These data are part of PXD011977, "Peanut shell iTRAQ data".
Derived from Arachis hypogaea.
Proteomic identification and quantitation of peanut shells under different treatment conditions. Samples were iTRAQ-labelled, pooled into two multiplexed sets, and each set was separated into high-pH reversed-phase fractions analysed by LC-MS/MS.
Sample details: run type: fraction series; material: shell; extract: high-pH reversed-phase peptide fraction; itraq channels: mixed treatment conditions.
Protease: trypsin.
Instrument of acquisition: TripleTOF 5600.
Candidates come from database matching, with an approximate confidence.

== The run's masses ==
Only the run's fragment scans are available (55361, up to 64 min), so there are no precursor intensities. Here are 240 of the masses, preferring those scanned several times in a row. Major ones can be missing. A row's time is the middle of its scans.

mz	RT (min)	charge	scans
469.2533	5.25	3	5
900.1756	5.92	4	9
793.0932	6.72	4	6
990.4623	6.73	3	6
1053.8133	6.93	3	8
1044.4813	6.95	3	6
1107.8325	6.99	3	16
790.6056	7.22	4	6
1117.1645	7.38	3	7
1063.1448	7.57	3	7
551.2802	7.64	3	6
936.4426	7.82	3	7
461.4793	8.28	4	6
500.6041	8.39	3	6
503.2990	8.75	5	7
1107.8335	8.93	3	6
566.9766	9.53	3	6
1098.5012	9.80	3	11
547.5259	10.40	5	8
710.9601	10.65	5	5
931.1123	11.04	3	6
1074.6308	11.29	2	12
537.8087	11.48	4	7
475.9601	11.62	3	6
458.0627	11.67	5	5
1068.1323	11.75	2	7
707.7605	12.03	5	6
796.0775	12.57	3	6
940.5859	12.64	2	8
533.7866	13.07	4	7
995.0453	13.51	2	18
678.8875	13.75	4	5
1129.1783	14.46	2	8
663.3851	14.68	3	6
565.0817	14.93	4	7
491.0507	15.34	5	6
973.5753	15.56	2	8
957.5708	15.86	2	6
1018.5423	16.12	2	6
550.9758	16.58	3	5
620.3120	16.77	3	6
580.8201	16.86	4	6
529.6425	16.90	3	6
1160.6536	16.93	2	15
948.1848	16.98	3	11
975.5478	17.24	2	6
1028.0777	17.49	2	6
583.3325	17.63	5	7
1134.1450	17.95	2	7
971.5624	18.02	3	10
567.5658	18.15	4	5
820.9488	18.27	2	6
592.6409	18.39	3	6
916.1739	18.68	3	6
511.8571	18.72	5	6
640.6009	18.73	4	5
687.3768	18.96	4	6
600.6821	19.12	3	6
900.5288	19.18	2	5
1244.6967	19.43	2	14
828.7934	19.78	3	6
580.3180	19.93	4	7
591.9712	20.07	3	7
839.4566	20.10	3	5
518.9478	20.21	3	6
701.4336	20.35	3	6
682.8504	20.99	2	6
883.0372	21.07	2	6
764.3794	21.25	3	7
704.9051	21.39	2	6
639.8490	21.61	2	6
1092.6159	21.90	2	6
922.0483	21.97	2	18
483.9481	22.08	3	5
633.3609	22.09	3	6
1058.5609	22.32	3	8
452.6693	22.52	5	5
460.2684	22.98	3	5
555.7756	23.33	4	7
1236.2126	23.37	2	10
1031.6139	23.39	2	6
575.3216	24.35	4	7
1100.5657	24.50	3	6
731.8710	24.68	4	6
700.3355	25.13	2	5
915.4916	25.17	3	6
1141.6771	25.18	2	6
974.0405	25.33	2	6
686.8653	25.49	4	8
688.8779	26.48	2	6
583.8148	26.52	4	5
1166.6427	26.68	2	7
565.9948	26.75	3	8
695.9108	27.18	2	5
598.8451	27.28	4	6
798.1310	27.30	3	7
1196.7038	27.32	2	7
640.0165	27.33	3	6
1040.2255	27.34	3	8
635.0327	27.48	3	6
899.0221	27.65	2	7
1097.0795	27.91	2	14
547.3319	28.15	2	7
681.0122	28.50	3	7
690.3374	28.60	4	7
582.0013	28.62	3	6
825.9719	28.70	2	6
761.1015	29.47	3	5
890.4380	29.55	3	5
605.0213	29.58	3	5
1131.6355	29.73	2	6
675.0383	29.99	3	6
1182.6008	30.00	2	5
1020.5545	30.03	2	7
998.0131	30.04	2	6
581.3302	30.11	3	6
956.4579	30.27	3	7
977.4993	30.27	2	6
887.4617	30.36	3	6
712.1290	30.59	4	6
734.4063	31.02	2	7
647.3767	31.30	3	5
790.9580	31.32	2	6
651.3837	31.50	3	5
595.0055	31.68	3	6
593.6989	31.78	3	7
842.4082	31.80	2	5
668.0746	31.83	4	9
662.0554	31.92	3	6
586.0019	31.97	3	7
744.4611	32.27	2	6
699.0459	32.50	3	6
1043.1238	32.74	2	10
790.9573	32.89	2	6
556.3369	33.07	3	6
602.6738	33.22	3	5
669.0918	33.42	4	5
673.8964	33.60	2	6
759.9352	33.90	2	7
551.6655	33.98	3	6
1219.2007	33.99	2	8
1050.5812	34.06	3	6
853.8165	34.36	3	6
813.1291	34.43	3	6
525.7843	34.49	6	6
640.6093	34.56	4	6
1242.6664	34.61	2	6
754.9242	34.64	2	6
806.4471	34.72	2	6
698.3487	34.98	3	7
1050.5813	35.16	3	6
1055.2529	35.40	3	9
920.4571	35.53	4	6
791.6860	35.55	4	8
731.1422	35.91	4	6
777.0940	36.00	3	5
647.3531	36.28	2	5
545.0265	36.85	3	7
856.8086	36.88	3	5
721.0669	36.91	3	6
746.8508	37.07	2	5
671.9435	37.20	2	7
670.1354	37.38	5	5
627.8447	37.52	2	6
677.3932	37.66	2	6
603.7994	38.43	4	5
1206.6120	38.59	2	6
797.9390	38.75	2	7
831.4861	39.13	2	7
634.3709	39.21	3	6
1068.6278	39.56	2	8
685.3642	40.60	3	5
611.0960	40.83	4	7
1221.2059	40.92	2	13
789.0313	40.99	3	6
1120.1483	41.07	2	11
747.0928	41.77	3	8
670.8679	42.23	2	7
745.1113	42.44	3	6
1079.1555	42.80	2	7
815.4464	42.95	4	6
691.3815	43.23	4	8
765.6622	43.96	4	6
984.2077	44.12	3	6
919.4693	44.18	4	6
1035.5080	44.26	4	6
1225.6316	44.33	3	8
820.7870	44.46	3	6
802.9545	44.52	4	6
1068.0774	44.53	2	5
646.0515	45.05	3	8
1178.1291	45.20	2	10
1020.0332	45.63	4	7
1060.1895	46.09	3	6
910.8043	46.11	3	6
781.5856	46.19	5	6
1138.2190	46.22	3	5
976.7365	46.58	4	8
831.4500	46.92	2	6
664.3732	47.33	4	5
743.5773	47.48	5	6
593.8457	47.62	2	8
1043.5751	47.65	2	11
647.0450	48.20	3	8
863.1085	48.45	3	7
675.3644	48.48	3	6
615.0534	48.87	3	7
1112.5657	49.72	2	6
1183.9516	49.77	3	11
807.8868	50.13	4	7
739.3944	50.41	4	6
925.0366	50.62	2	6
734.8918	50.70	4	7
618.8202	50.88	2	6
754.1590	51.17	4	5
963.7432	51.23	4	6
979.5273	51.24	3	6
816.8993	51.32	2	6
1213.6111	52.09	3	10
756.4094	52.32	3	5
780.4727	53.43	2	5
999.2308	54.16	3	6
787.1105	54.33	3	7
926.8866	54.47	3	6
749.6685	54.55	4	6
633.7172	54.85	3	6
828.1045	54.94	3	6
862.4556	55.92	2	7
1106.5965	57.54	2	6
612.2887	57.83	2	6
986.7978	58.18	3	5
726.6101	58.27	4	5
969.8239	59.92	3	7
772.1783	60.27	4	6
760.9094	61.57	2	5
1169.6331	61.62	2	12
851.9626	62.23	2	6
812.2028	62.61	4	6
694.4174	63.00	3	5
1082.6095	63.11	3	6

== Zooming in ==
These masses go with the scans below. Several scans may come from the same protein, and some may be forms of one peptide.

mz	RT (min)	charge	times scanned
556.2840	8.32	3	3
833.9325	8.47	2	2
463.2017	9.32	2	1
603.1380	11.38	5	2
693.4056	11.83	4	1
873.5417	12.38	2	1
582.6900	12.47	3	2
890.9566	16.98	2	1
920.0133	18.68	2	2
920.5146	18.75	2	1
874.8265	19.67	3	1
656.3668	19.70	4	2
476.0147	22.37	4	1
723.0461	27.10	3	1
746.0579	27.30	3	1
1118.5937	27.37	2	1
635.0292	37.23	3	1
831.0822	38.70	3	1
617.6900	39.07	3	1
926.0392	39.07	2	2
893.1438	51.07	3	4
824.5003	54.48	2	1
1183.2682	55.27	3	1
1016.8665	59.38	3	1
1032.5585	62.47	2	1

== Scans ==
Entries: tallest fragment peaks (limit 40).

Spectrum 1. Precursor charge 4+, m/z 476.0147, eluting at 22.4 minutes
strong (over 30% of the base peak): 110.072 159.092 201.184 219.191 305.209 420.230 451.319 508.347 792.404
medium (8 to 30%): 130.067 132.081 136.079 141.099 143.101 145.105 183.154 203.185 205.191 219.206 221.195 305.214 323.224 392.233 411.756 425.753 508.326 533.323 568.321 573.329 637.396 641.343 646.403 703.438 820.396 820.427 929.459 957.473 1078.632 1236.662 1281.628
Interpretation: [iTRAQ8plex]-RELFIDGEWK[iTRAQ8plex]
Estimated probability: 0.99
Protein: aminobutyraldehyde dehydrogenase (Ahy_B05g076147, A0A444Z2N9)
Identified fragments: 159.09 [imm. W], 305.21 [tag ion], 425.75 [b4 2+], 451.32 [y1], 568.32 [b7 2+], 573.33 [b2-NH3], 637.40 [y2], 703.44 [b3], 1078.63 [b6]

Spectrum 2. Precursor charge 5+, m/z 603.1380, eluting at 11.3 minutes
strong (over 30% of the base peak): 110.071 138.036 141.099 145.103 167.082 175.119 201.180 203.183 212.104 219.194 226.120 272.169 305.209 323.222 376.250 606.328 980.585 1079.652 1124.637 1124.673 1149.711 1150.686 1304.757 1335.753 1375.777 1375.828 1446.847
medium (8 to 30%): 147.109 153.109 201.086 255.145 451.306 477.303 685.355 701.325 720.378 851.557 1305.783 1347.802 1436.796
Interpretation: [iTRAQ8plex]-K[iTRAQ8plex]NEVAPGAAETPNPSLAVATPGRR
Estimated probability: 0.90
Protein: H15 domain-containing protein (Ahy_B05g075290, A0A444Z0V8)
Identified fragments: 175.12 [y1], 851.56 [b2], 980.59 [b3], 1079.65 [b4], 1124.64 [y11], 1150.69 [b5], 1304.76 [b7], 1335.75 [y13], 1375.83 [b8], 1436.80 [y14], 1446.85 [b9]

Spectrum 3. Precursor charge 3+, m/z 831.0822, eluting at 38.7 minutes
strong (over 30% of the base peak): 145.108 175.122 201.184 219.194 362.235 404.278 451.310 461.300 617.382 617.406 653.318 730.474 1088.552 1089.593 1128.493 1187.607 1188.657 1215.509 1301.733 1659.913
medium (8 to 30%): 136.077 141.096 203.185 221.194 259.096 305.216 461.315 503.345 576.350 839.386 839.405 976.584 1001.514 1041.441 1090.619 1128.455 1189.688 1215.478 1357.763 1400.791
Interpretation: [iTRAQ8plex]-GVVGLVFGNESSSDADSYVER
Estimated probability: 0.99
Protein: Golgin candidate 6 (Ahy_B05g074471, A0A444YYY1)
Identified fragments: 136.08 [imm. Y], 175.12 [y1], 362.24 [b1], 461.30 [b2], 617.38 [b4], 653.32 [y5], 730.47 [b5], 839.39 [y7], 1041.44 [y9], 1128.49 [y10], 1215.51 [y11]

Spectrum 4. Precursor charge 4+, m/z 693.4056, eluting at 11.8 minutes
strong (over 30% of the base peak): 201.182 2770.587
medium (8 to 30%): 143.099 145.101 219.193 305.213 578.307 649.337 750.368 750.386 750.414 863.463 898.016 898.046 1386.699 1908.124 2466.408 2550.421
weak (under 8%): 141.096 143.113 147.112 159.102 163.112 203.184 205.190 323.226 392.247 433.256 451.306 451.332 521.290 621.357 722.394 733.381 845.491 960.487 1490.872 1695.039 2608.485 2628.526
Interpretation: [iTRAQ8plex]-SEGATILTGGSRPENLK[iTRAQ8plex]K[iTRAQ8plex]
Estimated probability: 0.90
Protein: aminobutyraldehyde dehydrogenase (Ahy_B05g076147, A0A444Z2N9)
Identified fragments: 305.21 [tag ion], 392.25 [b1], 521.29 [b2], 578.31 [b3], 649.34 [b4], 722.39 [a5], 750.39 [b5], 863.46 [b6], 898.05 [y11 2+], 1908.12 [y12], 2770.59 [precursor]

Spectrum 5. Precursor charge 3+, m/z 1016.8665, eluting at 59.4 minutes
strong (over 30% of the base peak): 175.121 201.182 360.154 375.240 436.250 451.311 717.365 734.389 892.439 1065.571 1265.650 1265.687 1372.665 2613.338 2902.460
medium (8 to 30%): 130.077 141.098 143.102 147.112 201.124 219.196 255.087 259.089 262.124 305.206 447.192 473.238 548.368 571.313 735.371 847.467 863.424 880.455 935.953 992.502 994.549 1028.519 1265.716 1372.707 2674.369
Interpretation: [iTRAQ8plex]-MSVEEIRDFIGSDSLAFLPFDSLR
Estimated probability: 0.90
Protein: amidophosphoribosyltransferase (Ahy_A03g016364, A0A445E319)
Identified fragments: 175.12 [y1], 201.12 [internal-SL], 360.15 [internal-PFD], 375.24 [y3], 436.25 [b1], 473.24 [y4-NH3], 717.37 [y6-NH3], 734.39 [y6], 847.47 [y7], 880.46 [b5], 892.44 [b13 2+], 935.95 [b14 2+], 992.50 [b15 2+], 994.55 [y8], 1028.52 [y18 2+], 1065.57 [y9], 1265.69 [y11], 1372.67 [b22-NH3 2+], 2613.34 [y23], 2674.37 [b21]

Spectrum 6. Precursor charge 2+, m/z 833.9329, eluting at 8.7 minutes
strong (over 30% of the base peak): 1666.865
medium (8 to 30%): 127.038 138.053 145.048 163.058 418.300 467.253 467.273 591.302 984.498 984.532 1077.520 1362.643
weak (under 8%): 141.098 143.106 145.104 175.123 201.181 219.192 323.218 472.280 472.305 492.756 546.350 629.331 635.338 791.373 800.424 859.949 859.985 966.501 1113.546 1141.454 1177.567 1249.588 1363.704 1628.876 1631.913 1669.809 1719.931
Interpretation: [iTRAQ8plex]-IQAEQSDTISDR
Estimated probability: 0.90
Protein: OTU domain-containing protein (Ahy_A06g027008, A0A445CMB4)
Identified fragments: 418.30 [b1], 546.35 [b2], 591.30 [y5], 1249.59 [y11], 1666.87 [precursor]

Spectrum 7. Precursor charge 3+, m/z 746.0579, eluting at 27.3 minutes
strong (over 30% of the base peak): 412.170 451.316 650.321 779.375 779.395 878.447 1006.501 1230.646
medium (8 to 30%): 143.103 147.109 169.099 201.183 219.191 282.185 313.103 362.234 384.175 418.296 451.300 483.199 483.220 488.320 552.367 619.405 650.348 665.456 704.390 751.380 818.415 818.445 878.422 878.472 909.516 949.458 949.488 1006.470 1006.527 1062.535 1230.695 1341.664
Interpretation: [iTRAQ8plex]-GSSNEVQPALMNTDLLSR
Estimated probability: 0.99
Protein: Golgin candidate 6 (Ahy_B05g074471, A0A444YYY1)
Identified fragments: 362.23 [b1], 488.32 [y4], 650.35 [b4], 704.39 [y6], 779.38 [b5], 818.45 [y7], 878.45 [b6], 949.49 [y8], 1006.50 [b7], 1230.65 [y11], 1341.66 [y12-NH3]

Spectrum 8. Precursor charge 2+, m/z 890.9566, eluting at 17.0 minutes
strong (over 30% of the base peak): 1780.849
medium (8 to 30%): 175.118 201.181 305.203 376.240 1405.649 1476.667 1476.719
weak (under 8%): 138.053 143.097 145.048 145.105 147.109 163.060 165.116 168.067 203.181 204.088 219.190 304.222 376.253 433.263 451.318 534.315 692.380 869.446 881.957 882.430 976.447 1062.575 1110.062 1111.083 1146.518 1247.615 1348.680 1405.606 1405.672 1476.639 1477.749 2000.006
Interpretation: [iTRAQ8plex]-AGTTGLSTSFYTDR
Estimated probability: 0.90
Protein: RNA helicase (Ahy_A01g004232, A0A445EVK0)
Identified fragments: 175.12 [y1], 376.25 [b1], 433.26 [b2], 534.32 [b3], 692.38 [b5], 881.96 [precursor-H2O 2+], 882.43 [precursor-NH3 2+], 976.45 [y8], 1062.58 [b9-H2O], 1146.52 [y10], 1247.62 [y11], 1405.65 [y13]

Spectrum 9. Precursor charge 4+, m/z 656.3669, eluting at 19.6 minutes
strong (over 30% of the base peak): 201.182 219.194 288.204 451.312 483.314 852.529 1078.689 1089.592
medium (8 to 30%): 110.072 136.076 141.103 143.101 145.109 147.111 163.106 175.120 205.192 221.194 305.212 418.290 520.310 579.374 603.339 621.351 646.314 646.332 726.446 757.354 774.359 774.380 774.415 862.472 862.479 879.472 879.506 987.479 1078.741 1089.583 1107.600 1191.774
Interpretation: [iTRAQ8plex]-K[iTRAQ8plex]DIILAGTSQNVQNEDLR
Estimated probability: 0.99
Protein: H15 domain-containing protein (Ahy_B05g075290, A0A444Z0V8)
Identified fragments: 175.12 [y1], 288.20 [y2], 305.21 [tag ion], 483.31 [b3 2+], 646.31 [y5], 757.35 [y6-NH3], 774.38 [y6], 852.53 [b2], 987.48 [y8], 1078.69 [b4], 1191.77 [b5]

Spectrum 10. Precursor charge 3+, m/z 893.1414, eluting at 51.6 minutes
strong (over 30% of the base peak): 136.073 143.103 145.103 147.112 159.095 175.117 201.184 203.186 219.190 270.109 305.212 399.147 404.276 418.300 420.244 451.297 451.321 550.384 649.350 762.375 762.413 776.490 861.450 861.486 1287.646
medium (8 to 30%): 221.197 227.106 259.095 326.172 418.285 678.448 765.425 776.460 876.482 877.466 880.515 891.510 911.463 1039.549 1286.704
Interpretation: [iTRAQ8plex]-VSFADSFIDPGDEIMAQVK[iTRAQ8plex]
Estimated probability: 0.90
Protein: RRM domain-containing protein (Ahy_B09g095331, A0A444XDJ1)
Identified fragments: 305.21 [tag ion], 404.28 [b1], 451.32 [y1], 550.38 [y2], 678.45 [y3], 880.52 [y5], 911.46 [b6]

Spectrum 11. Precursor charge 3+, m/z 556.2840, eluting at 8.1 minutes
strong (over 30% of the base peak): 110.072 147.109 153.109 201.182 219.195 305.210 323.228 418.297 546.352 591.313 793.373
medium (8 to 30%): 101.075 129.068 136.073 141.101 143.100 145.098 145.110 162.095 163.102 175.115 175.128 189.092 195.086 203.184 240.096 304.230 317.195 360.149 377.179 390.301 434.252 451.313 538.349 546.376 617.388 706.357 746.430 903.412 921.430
Same neutral mass as scan 6, in a different charge state. The peaks in common include that scan's b1, b2 and y5.
Interpretation: [iTRAQ8plex]-IQAEQSDTISDR
Estimated probability: 0.99
Protein: OTU domain-containing protein (Ahy_A06g027008, A0A445CMB4)
Identified fragments: 189.09 [y3 2+], 305.21 [tag ion], 360.15 [y3-NH3], 377.18 [y3], 390.30 [a1], 418.30 [b1], 546.35 [b2], 591.31 [y5], 617.39 [b3], 746.43 [b4], 793.37 [y7], 903.41 [y8-H2O], 921.43 [y8]

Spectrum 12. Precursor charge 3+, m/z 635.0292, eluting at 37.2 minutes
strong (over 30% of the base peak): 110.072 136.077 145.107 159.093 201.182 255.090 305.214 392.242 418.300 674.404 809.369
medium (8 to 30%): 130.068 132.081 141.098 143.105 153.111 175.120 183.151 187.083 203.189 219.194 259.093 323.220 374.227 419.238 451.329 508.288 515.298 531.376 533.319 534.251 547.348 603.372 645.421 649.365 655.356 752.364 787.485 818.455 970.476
Interpretation: [iTRAQ8plex]-SPPSLATASLAAPIFR
Estimated probability: 0.90
Protein: BEACH-type PH domain-containing protein (Ahy_B04g071766, A0A444ZLJ8)
Identified fragments: 175.12 [y1], 305.21 [tag ion], 392.24 [b1], 515.30 [y4-NH3], 603.37 [y5], 674.40 [y6], 787.49 [y7]

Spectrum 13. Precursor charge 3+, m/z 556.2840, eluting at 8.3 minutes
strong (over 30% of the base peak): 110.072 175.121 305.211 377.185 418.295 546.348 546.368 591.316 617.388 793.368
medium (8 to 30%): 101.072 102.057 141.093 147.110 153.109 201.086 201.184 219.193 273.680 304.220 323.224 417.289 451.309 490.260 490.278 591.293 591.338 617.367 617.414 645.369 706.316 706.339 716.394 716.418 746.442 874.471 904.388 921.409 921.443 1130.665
The same precursor as scan 11 and at about the same time. Recurring here: scan 11's b1, b2, b3, b4, y3, y5, y7 and y8.
Interpretation: [iTRAQ8plex]-IQAEQSDTISDR
Estimated probability: 0.99
Protein: OTU domain-containing protein (Ahy_A06g027008, A0A445CMB4)
Identified fragments: 101.07 [imm. Q], 102.06 [imm. E], 175.12 [y1], 201.09 [internal-AE], 305.21 [tag ion], 377.19 [y3], 418.30 [b1], 490.26 [y4], 546.35 [b2], 591.32 [y5], 617.39 [b3], 706.34 [y6], 746.44 [b4], 793.37 [y7], 904.39 [y8-NH3], 921.44 [y8]

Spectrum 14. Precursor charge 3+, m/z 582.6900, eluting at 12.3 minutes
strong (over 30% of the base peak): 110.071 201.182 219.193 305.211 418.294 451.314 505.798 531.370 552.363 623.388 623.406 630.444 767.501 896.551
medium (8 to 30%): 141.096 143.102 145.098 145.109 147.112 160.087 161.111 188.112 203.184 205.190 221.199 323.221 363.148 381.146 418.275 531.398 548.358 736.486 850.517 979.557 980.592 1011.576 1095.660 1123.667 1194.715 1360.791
Interpretation: [iTRAQ8plex]-LIVHENIATK[iTRAQ8plex]
Estimated probability: 0.99
Protein: aminobutyraldehyde dehydrogenase (Ahy_B05g076147, A0A444Z2N9)
Identified fragments: 110.07 [imm. H], 305.21 [tag ion], 381.15 [internal-HEN], 418.29 [b1], 451.31 [y1], 505.80 [b6 2+], 531.37 [b2], 552.36 [y2], 623.41 [y3], 630.44 [b3], 736.49 [y4], 767.50 [b4], 850.52 [y5], 896.55 [b5], 979.56 [y6], 1123.67 [b7], 1194.72 [b8]

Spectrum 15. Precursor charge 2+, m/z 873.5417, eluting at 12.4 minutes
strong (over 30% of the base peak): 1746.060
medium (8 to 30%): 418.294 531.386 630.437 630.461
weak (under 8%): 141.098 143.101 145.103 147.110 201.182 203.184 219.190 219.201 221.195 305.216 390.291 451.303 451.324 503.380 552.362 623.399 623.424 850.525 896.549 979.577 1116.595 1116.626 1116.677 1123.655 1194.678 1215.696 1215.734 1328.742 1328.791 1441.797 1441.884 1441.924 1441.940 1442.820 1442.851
Same neutral mass as scan 14, in a different charge state and at about the same time. Recurring here: that scan's b1, b5, y1, y2, y3, y5 and y6.
Interpretation: [iTRAQ8plex]-LIVHENIATK[iTRAQ8plex]
Estimated probability: 0.99
Protein: aminobutyraldehyde dehydrogenase (Ahy_B05g076147, A0A444Z2N9)
Identified fragments: 418.29 [b1], 451.32 [y1], 503.38 [a2], 531.39 [b2], 552.36 [y2], 623.40 [y3], 630.46 [b3], 850.53 [y5], 896.55 [b5], 979.58 [y6], 1116.63 [y7], 1215.70 [y8], 1328.79 [y9], 1746.06 [precursor]

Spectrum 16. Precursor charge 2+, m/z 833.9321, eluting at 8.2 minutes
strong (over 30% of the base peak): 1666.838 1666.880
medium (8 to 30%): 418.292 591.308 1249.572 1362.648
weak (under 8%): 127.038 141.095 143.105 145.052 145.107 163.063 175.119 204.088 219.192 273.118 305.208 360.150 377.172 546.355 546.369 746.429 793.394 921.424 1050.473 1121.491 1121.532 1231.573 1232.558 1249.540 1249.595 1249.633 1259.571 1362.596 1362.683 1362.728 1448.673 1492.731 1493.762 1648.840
Same precursor as scan 6. Recurring here: that scan's b1, b2, y5 and y11.
Interpretation: [iTRAQ8plex]-IQAEQSDTISDR
Estimated probability: 0.99
Protein: OTU domain-containing protein (Ahy_A06g027008, A0A445CMB4)
Identified fragments: 175.12 [y1], 273.12 [y2-NH3], 360.15 [y3-NH3], 377.17 [y3], 418.29 [b1], 546.36 [b2], 591.31 [y5], 746.43 [b4], 921.42 [y8], 1050.47 [y9], 1121.49 [y10], 1231.57 [y11-H2O], 1232.56 [y11-NH3], 1249.57 [y11], 1492.73 [b11]

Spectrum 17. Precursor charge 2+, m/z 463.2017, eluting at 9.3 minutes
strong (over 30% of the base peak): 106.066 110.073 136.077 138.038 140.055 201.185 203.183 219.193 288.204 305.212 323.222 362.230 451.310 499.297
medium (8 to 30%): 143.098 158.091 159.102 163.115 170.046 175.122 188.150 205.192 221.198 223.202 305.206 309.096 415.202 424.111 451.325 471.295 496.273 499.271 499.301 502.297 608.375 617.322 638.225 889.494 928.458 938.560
Interpretation: [Acetyl]-M[Oxidation]TEAM[Oxidation]IR
Estimated probability: 0.60
Protein: NADH dehydrogenase [ubiquinone] 1 alpha subcomplex subunit 13 (Ahy_B03g062092, A0A444ZT40), if the peptide is right
Identified fragments: 158.09 [y1-NH3], 288.20 [y2], 638.23 [b5]

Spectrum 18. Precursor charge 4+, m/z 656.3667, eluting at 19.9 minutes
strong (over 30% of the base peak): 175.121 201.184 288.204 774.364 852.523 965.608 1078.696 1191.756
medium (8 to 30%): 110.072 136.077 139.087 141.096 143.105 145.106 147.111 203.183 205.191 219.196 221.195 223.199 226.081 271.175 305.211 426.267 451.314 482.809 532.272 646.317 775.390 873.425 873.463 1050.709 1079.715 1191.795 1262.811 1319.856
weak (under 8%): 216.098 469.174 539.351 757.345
The same precursor as scan 9 and at about the same time. The peaks in common include that scan's b4, b5, y1, y2, y5 and y6.
Interpretation: [iTRAQ8plex]-K[iTRAQ8plex]DIILAGTSQNVQNEDLR
Estimated probability: 0.99
Protein: H15 domain-containing protein (Ahy_B05g075290, A0A444Z0V8)
Identified fragments: 175.12 [y1], 216.10 [internal-SQ], 271.18 [y2-NH3], 288.20 [y2], 305.21 [tag ion], 532.27 [y4], 646.32 [y5], 757.35 [y6-NH3], 774.36 [y6], 873.43 [y7], 965.61 [b3], 1050.71 [a4], 1078.70 [b4], 1191.80 [b5], 1262.81 [b6], 1319.86 [b7]

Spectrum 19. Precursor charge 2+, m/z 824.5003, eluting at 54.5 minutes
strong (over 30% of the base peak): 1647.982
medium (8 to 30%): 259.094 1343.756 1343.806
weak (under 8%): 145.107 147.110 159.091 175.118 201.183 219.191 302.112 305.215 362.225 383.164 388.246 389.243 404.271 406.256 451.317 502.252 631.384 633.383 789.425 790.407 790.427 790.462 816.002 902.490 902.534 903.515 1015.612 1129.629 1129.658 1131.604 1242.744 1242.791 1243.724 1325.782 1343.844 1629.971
Interpretation: [iTRAQ8plex]-TINLLSALETIR
Estimated probability: 0.99
Protein: Golgin candidate 6 (Ahy_B05g074471, A0A444YYY1)
Identified fragments: 175.12 [y1], 305.22 [tag ion], 406.26 [b1], 631.38 [y5], 633.38 [b3], 816.00 [precursor-NH3 2+], 902.53 [y8], 1015.61 [y9], 1129.66 [y10], 1242.74 [y11], 1343.76 [b10-NH3]

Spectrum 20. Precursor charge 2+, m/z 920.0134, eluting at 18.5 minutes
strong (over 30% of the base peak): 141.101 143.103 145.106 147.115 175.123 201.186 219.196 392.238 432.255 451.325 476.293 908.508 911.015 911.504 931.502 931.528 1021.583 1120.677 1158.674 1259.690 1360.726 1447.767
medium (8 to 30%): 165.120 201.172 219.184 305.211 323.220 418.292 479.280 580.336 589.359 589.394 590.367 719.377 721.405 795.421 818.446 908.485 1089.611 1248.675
Interpretation: [iTRAQ8plex]-SSTTNILVATDVASR
Estimated probability: 0.99
Protein: RNA helicase (Ahy_A01g004232, A0A445EVK0)
Identified fragments: 175.12 [y1], 392.24 [b1], 432.26 [y4], 479.28 [b2], 580.34 [b3], 719.38 [y7], 795.42 [b5], 818.45 [y8], 908.51 [b6], 911.02 [precursor-H2O 2+], 911.50 [precursor-NH3 2+], 931.53 [y9], 1021.58 [b7], 1120.68 [b8], 1158.67 [y11], 1259.69 [y12], 1360.73 [y13], 1447.77 [y14]

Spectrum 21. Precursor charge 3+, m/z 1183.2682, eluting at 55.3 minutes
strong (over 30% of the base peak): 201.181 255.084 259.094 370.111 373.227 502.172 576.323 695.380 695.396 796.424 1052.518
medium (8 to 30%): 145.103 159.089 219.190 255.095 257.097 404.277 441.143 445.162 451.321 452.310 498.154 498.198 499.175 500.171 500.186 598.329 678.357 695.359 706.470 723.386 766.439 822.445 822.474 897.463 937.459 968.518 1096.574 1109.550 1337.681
Interpretation: [iTRAQ8plex]-VGDFVDDGLN[Deamidated]GSLETIDGGWVQATTPPQPTR
Estimated probability: 0.50
Other possibilities: [iTRAQ8plex]-VGDFVDDGLNGSLETIDGGWVQATTPPQPTR isolated at M+1 [0.40]
Either deamidation, or the instrument picked a heavier isotope.
Protein: amidophosphoribosyltransferase (Ahy_A03g016364, A0A445E319)
Identified fragments (first sequence): 159.09 [imm. W], 373.23 [y3], 404.28 [b1], 576.32 [b3], 598.33 [y5], 678.36 [y6-NH3], 695.38 [y6], 695.40 [a4], 723.39 [b4], 796.42 [y7], 822.47 [b5], 897.46 [y8], 968.52 [y9], 1052.52 [b7], 1096.57 [y10], 1109.55 [b8]

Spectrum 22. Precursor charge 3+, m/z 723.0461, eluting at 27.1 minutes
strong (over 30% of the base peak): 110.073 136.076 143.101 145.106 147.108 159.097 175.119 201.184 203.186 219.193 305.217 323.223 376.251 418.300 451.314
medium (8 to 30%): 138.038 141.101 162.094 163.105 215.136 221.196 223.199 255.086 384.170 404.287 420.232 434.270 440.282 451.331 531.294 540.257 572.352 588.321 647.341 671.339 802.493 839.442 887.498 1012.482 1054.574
Interpretation: [iTRAQ8plex]-LGIVDHDVVELNNMHR isolated at M+2
Estimated probability: 0.45
Protein: Adenylyltransferase and sulfurtransferase MOCS3 (MOCS3, A0A445C3F4), if the peptide is right
Identified fragments: 110.07 [imm. H], 175.12 [y1], 418.30 [b1], 802.49 [b5], 1012.48 [y8], 1054.57 [b7]

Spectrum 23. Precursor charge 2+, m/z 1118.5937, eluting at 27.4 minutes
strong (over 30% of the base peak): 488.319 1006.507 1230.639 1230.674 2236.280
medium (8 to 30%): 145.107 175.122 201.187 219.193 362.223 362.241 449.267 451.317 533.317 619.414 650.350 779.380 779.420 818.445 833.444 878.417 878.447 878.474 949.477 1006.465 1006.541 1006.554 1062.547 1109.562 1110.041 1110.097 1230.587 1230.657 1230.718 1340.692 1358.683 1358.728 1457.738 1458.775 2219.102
The same neutral mass as scan 7, in a different charge state and at about the same time. Recurring here: that scan's b4, b5, b6, b7, y4, y7, y8 and y11.
Interpretation: [iTRAQ8plex]-GSSNEVQPALMNTDLLSR
Estimated probability: 0.99
Protein: Golgin candidate 6 (Ahy_B05g074471, A0A444YYY1)
Identified fragments: 175.12 [y1], 449.27 [b2], 488.32 [y4], 650.35 [b4], 779.38 [b5], 818.45 [y7], 878.45 [b6], 949.48 [y8], 1006.51 [b7], 1062.55 [y9], 1109.56 [precursor-H2O 2+], 1230.66 [y11], 1340.69 [y12-H2O], 1358.73 [y12]

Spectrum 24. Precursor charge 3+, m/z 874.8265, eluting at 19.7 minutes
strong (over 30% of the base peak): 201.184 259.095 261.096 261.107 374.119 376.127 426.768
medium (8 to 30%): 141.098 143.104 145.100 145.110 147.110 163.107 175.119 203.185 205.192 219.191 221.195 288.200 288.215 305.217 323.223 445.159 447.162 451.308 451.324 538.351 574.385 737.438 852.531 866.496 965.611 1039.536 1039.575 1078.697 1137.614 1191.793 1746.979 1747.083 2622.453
Same neutral mass as scan 9, at another charge and at about the same time. Shared peaks include scan 9's b2, b4, b5, y1 and y2.
Interpretation: [iTRAQ8plex]-K[iTRAQ8plex]DIILAGTSQNVQNEDLR
Estimated probability: 0.90
Protein: H15 domain-containing protein (Ahy_B05g075290, A0A444Z0V8)
Identified fragments: 175.12 [y1], 288.20 [y2], 426.77 [b2 2+], 852.53 [b2], 866.50 [b11-H2O 2+], 965.61 [b3], 1078.70 [b4], 1191.79 [b5], 2622.45 [precursor]

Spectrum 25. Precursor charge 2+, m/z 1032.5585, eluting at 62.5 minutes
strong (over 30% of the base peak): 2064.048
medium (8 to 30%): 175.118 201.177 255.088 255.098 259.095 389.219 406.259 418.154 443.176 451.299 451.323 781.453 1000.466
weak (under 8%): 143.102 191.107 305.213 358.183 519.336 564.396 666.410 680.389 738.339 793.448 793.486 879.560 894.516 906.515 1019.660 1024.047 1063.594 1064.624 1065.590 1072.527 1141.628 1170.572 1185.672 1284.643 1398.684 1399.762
Interpretation: [iTRAQ8plex]-TLFDIVAYVYADVDR
Estimated probability: 0.99
Protein: Metallo-beta-lactamase domain-containing protein (Ahy_A09g042070, A0A445BER0)
Identified fragments: 175.12 [y1], 305.21 [tag ion], 406.26 [b1], 519.34 [b2], 666.41 [b3], 738.34 [y6], 894.52 [b5], 1000.47 [y8], 1064.62 [b7], 1170.57 [y10], 1398.68 [y12]

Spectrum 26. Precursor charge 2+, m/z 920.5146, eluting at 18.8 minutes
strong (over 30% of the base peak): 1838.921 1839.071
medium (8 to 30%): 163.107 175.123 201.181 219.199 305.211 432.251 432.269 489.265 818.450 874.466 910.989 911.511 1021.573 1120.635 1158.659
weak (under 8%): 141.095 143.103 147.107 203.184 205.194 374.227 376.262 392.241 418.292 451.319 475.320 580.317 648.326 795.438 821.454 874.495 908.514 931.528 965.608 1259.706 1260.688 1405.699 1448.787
Interpretation: [iTRAQ8plex]-SSTTNILVATDVASR isolated at M+1
Estimated probability: 0.99
Protein: RNA helicase (Ahy_A01g004232, A0A445EVK0)
Identified fragments: 305.21 [tag ion], 392.24 [b1], 432.25 [y4], 580.32 [b3], 648.33 [y6], 818.45 [y8], 908.51 [b6], 910.99 [precursor-H2O 2+], 911.51 [precursor-NH3 2+], 931.53 [y9], 1021.57 [b7], 1120.64 [b8], 1158.66 [y11], 1259.71 [y12]

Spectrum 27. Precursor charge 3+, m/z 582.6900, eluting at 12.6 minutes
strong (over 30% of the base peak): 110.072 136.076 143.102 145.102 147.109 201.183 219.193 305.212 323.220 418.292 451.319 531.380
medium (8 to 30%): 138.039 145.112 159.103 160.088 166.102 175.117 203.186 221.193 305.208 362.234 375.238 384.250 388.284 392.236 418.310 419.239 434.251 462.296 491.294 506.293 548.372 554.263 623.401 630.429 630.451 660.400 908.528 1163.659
The same precursor as scan 14 and at about the same time. Shared peaks include scan 14's b1, b2, b3, y1 and y3.
Interpretation: [iTRAQ8plex]-LIVHENIATK[iTRAQ8plex]
Estimated probability: 0.98
Protein: aminobutyraldehyde dehydrogenase (Ahy_B05g076147, A0A444Z2N9)
Identified fragments: 110.07 [imm. H], 305.21 [tag ion], 384.25 [b4 2+], 418.29 [b1], 451.32 [y1], 531.38 [b2], 623.40 [y3], 630.45 [b3]

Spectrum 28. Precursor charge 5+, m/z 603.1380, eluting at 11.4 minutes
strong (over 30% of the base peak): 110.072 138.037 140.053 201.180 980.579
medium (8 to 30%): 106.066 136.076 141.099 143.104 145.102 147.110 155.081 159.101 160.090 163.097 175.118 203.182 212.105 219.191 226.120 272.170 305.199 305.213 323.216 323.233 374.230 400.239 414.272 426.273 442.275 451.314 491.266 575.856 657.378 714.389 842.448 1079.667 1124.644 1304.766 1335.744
Same precursor as scan 2 and at about the same time. The peaks in common include scan 2's b3, b4, b7, y1, y11 and y13.
Interpretation: [iTRAQ8plex]-K[iTRAQ8plex]NEVAPGAAETPNPSLAVATPGRR
Estimated probability: 0.90
Protein: H15 domain-containing protein (Ahy_B05g075290, A0A444Z0V8)
Identified fragments: 175.12 [y1], 305.21 [tag ion], 575.86 [b5 2+], 657.38 [y6], 980.58 [b3], 1079.67 [b4], 1124.64 [y11], 1304.77 [b7], 1335.74 [y13]

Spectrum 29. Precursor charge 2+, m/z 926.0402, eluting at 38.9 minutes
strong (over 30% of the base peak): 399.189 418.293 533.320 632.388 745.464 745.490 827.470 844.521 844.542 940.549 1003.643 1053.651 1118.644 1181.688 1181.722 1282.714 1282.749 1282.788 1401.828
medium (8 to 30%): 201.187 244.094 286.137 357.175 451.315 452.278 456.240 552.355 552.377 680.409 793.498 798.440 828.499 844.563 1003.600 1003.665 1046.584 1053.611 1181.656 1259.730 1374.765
Interpretation: ILGDAVTGAIIPVAVGATGR
Estimated probability: 0.85
Protein: H15 domain-containing protein (Ahy_B05g075290, A0A444Z0V8)
Identified fragments: 244.09 [internal-GDA], 286.14 [internal-LGD], 357.18 [internal-LGDA], 798.44 [b9], 827.47 [y9], 940.55 [y10], 1053.65 [y11], 1181.69 [y13], 1282.75 [y14]

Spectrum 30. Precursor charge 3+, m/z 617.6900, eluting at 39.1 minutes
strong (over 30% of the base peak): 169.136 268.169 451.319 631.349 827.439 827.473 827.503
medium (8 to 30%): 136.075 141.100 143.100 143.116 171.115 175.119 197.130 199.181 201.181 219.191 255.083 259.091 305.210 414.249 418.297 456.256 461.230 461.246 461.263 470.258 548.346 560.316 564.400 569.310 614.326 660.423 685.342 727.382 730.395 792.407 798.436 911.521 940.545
The same neutral mass as scan 29, in a different charge state and at about the same time. Shared peaks include scan 29's b9, y9 and y10.
Interpretation: ILGDAVTGAIIPVAVGATGR
Estimated probability: 0.90
Protein: H15 domain-containing protein (Ahy_B05g075290, A0A444Z0V8)
Identified fragments: 175.12 [y1], 199.18 [a2], 461.25 [y5], 470.26 [b5], 560.32 [y6], 614.33 [y7-NH3], 631.35 [y7], 798.44 [b9], 827.47 [y9], 911.52 [b10], 940.55 [y10]

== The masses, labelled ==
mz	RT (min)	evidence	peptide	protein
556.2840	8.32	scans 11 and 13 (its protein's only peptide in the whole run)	[iTRAQ8plex]-IQAEQSDTISDR	OTU domain-containing protein (A0A445CMB4) (rests on one peptide)
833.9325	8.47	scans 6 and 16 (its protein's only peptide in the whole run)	[iTRAQ8plex]-IQAEQSDTISDR	OTU domain-containing protein (A0A445CMB4) (rests on one peptide)
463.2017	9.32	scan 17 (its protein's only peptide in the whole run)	[Acetyl]-M[Oxidation]TEAM[Oxidation]IR (uncertain)	NADH dehydrogenase [ubiquinone] 1 alpha subcomplex subunit 13 (A0A444ZT40), if the peptide is right (rests on one peptide)
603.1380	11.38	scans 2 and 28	[iTRAQ8plex]-K[iTRAQ8plex]NEVAPGAAETPNPSLAVATPGRR	H15 domain-containing protein (A0A444Z0V8)
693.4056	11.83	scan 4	[iTRAQ8plex]-SEGATILTGGSRPENLK[iTRAQ8plex]K[iTRAQ8plex]	aminobutyraldehyde dehydrogenase (A0A444Z2N9)
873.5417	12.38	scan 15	[iTRAQ8plex]-LIVHENIATK[iTRAQ8plex]	aminobutyraldehyde dehydrogenase (A0A444Z2N9)
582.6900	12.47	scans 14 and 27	[iTRAQ8plex]-LIVHENIATK[iTRAQ8plex]	aminobutyraldehyde dehydrogenase (A0A444Z2N9)
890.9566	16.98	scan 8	[iTRAQ8plex]-AGTTGLSTSFYTDR	RNA helicase (A0A445EVK0)
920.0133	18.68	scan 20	[iTRAQ8plex]-SSTTNILVATDVASR	RNA helicase (A0A445EVK0)
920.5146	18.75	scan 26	[iTRAQ8plex]-SSTTNILVATDVASR isolated at M+1	RNA helicase (A0A445EVK0)
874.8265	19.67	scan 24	[iTRAQ8plex]-K[iTRAQ8plex]DIILAGTSQNVQNEDLR	H15 domain-containing protein (A0A444Z0V8)
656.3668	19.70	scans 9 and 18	[iTRAQ8plex]-K[iTRAQ8plex]DIILAGTSQNVQNEDLR	H15 domain-containing protein (A0A444Z0V8)
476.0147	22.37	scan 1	[iTRAQ8plex]-RELFIDGEWK[iTRAQ8plex]	aminobutyraldehyde dehydrogenase (A0A444Z2N9)
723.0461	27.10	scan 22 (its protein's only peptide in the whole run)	[iTRAQ8plex]-LGIVDHDVVELNNMHR isolated at M+2 (only a guess)	MOCS3, if the peptide is right (rests on one peptide)
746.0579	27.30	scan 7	[iTRAQ8plex]-GSSNEVQPALMNTDLLSR	Golgin candidate 6 (A0A444YYY1)
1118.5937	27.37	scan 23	[iTRAQ8plex]-GSSNEVQPALMNTDLLSR	Golgin candidate 6 (A0A444YYY1)
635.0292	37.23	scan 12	[iTRAQ8plex]-SPPSLATASLAAPIFR	BEACH-type PH domain-containing protein (A0A444ZLJ8)
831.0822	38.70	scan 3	[iTRAQ8plex]-GVVGLVFGNESSSDADSYVER	Golgin candidate 6 (A0A444YYY1)
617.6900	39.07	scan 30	ILGDAVTGAIIPVAVGATGR	H15 domain-containing protein (A0A444Z0V8)
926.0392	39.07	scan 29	ILGDAVTGAIIPVAVGATGR	H15 domain-containing protein (A0A444Z0V8)
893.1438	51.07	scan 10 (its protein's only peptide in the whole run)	[iTRAQ8plex]-VSFADSFIDPGDEIMAQVK[iTRAQ8plex]	RRM domain-containing protein (A0A444XDJ1) (rests on one peptide)
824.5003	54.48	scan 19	[iTRAQ8plex]-TINLLSALETIR	Golgin candidate 6 (A0A444YYY1)
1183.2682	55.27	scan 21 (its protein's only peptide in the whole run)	[iTRAQ8plex]-VGDFVDDGLN[Deamidated]GSLETIDGGWVQATTPPQPTR (uncertain)	amidophosphoribosyltransferase (A0A445E319) (rests on one peptide)
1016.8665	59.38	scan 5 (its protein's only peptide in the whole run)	[iTRAQ8plex]-MSVEEIRDFIGSDSLAFLPFDSLR	amidophosphoribosyltransferase (A0A445E319) (rests on one peptide)
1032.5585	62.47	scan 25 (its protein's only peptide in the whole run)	[iTRAQ8plex]-TLFDIVAYVYADVDR	Metallo-beta-lactamase domain-containing protein (A0A445BER0) (rests on one peptide)

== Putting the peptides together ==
- Scans 1, 4, 14, 15 and 27: 3 peptides of aminobutyraldehyde dehydrogenase (Ahy_B05g076147, A0A444Z2N9). These scans cover residues 8-17, 300-309 and 354-371 of its 503 residues.
- Scans 2, 9, 18, 24, 28, 29 and 30: 3 peptides of H15 domain-containing protein (Ahy_B05g075290, A0A444Z0V8). These scans cover residues 210-233, 330-349 and 383-400 of its 529 residues.
- Scans 3, 7, 19 and 23: 3 peptides of Golgin candidate 6 (Ahy_B05g074471, A0A444YYY1). These scans cover residues 33-53, 129-146 and 303-314 of its 944 residues.
- Scans 5 and 21: 2 peptides of amidophosphoribosyltransferase (Ahy_A03g016364, A0A445E319). These scans cover residues 485-508 and 539-569 of its 581 residues.
- Scans 8, 20 and 26: 2 peptides of RNA helicase (Ahy_A01g004232, A0A445EVK0). These scans cover residues 452-466 and 498-511 of its 596 residues.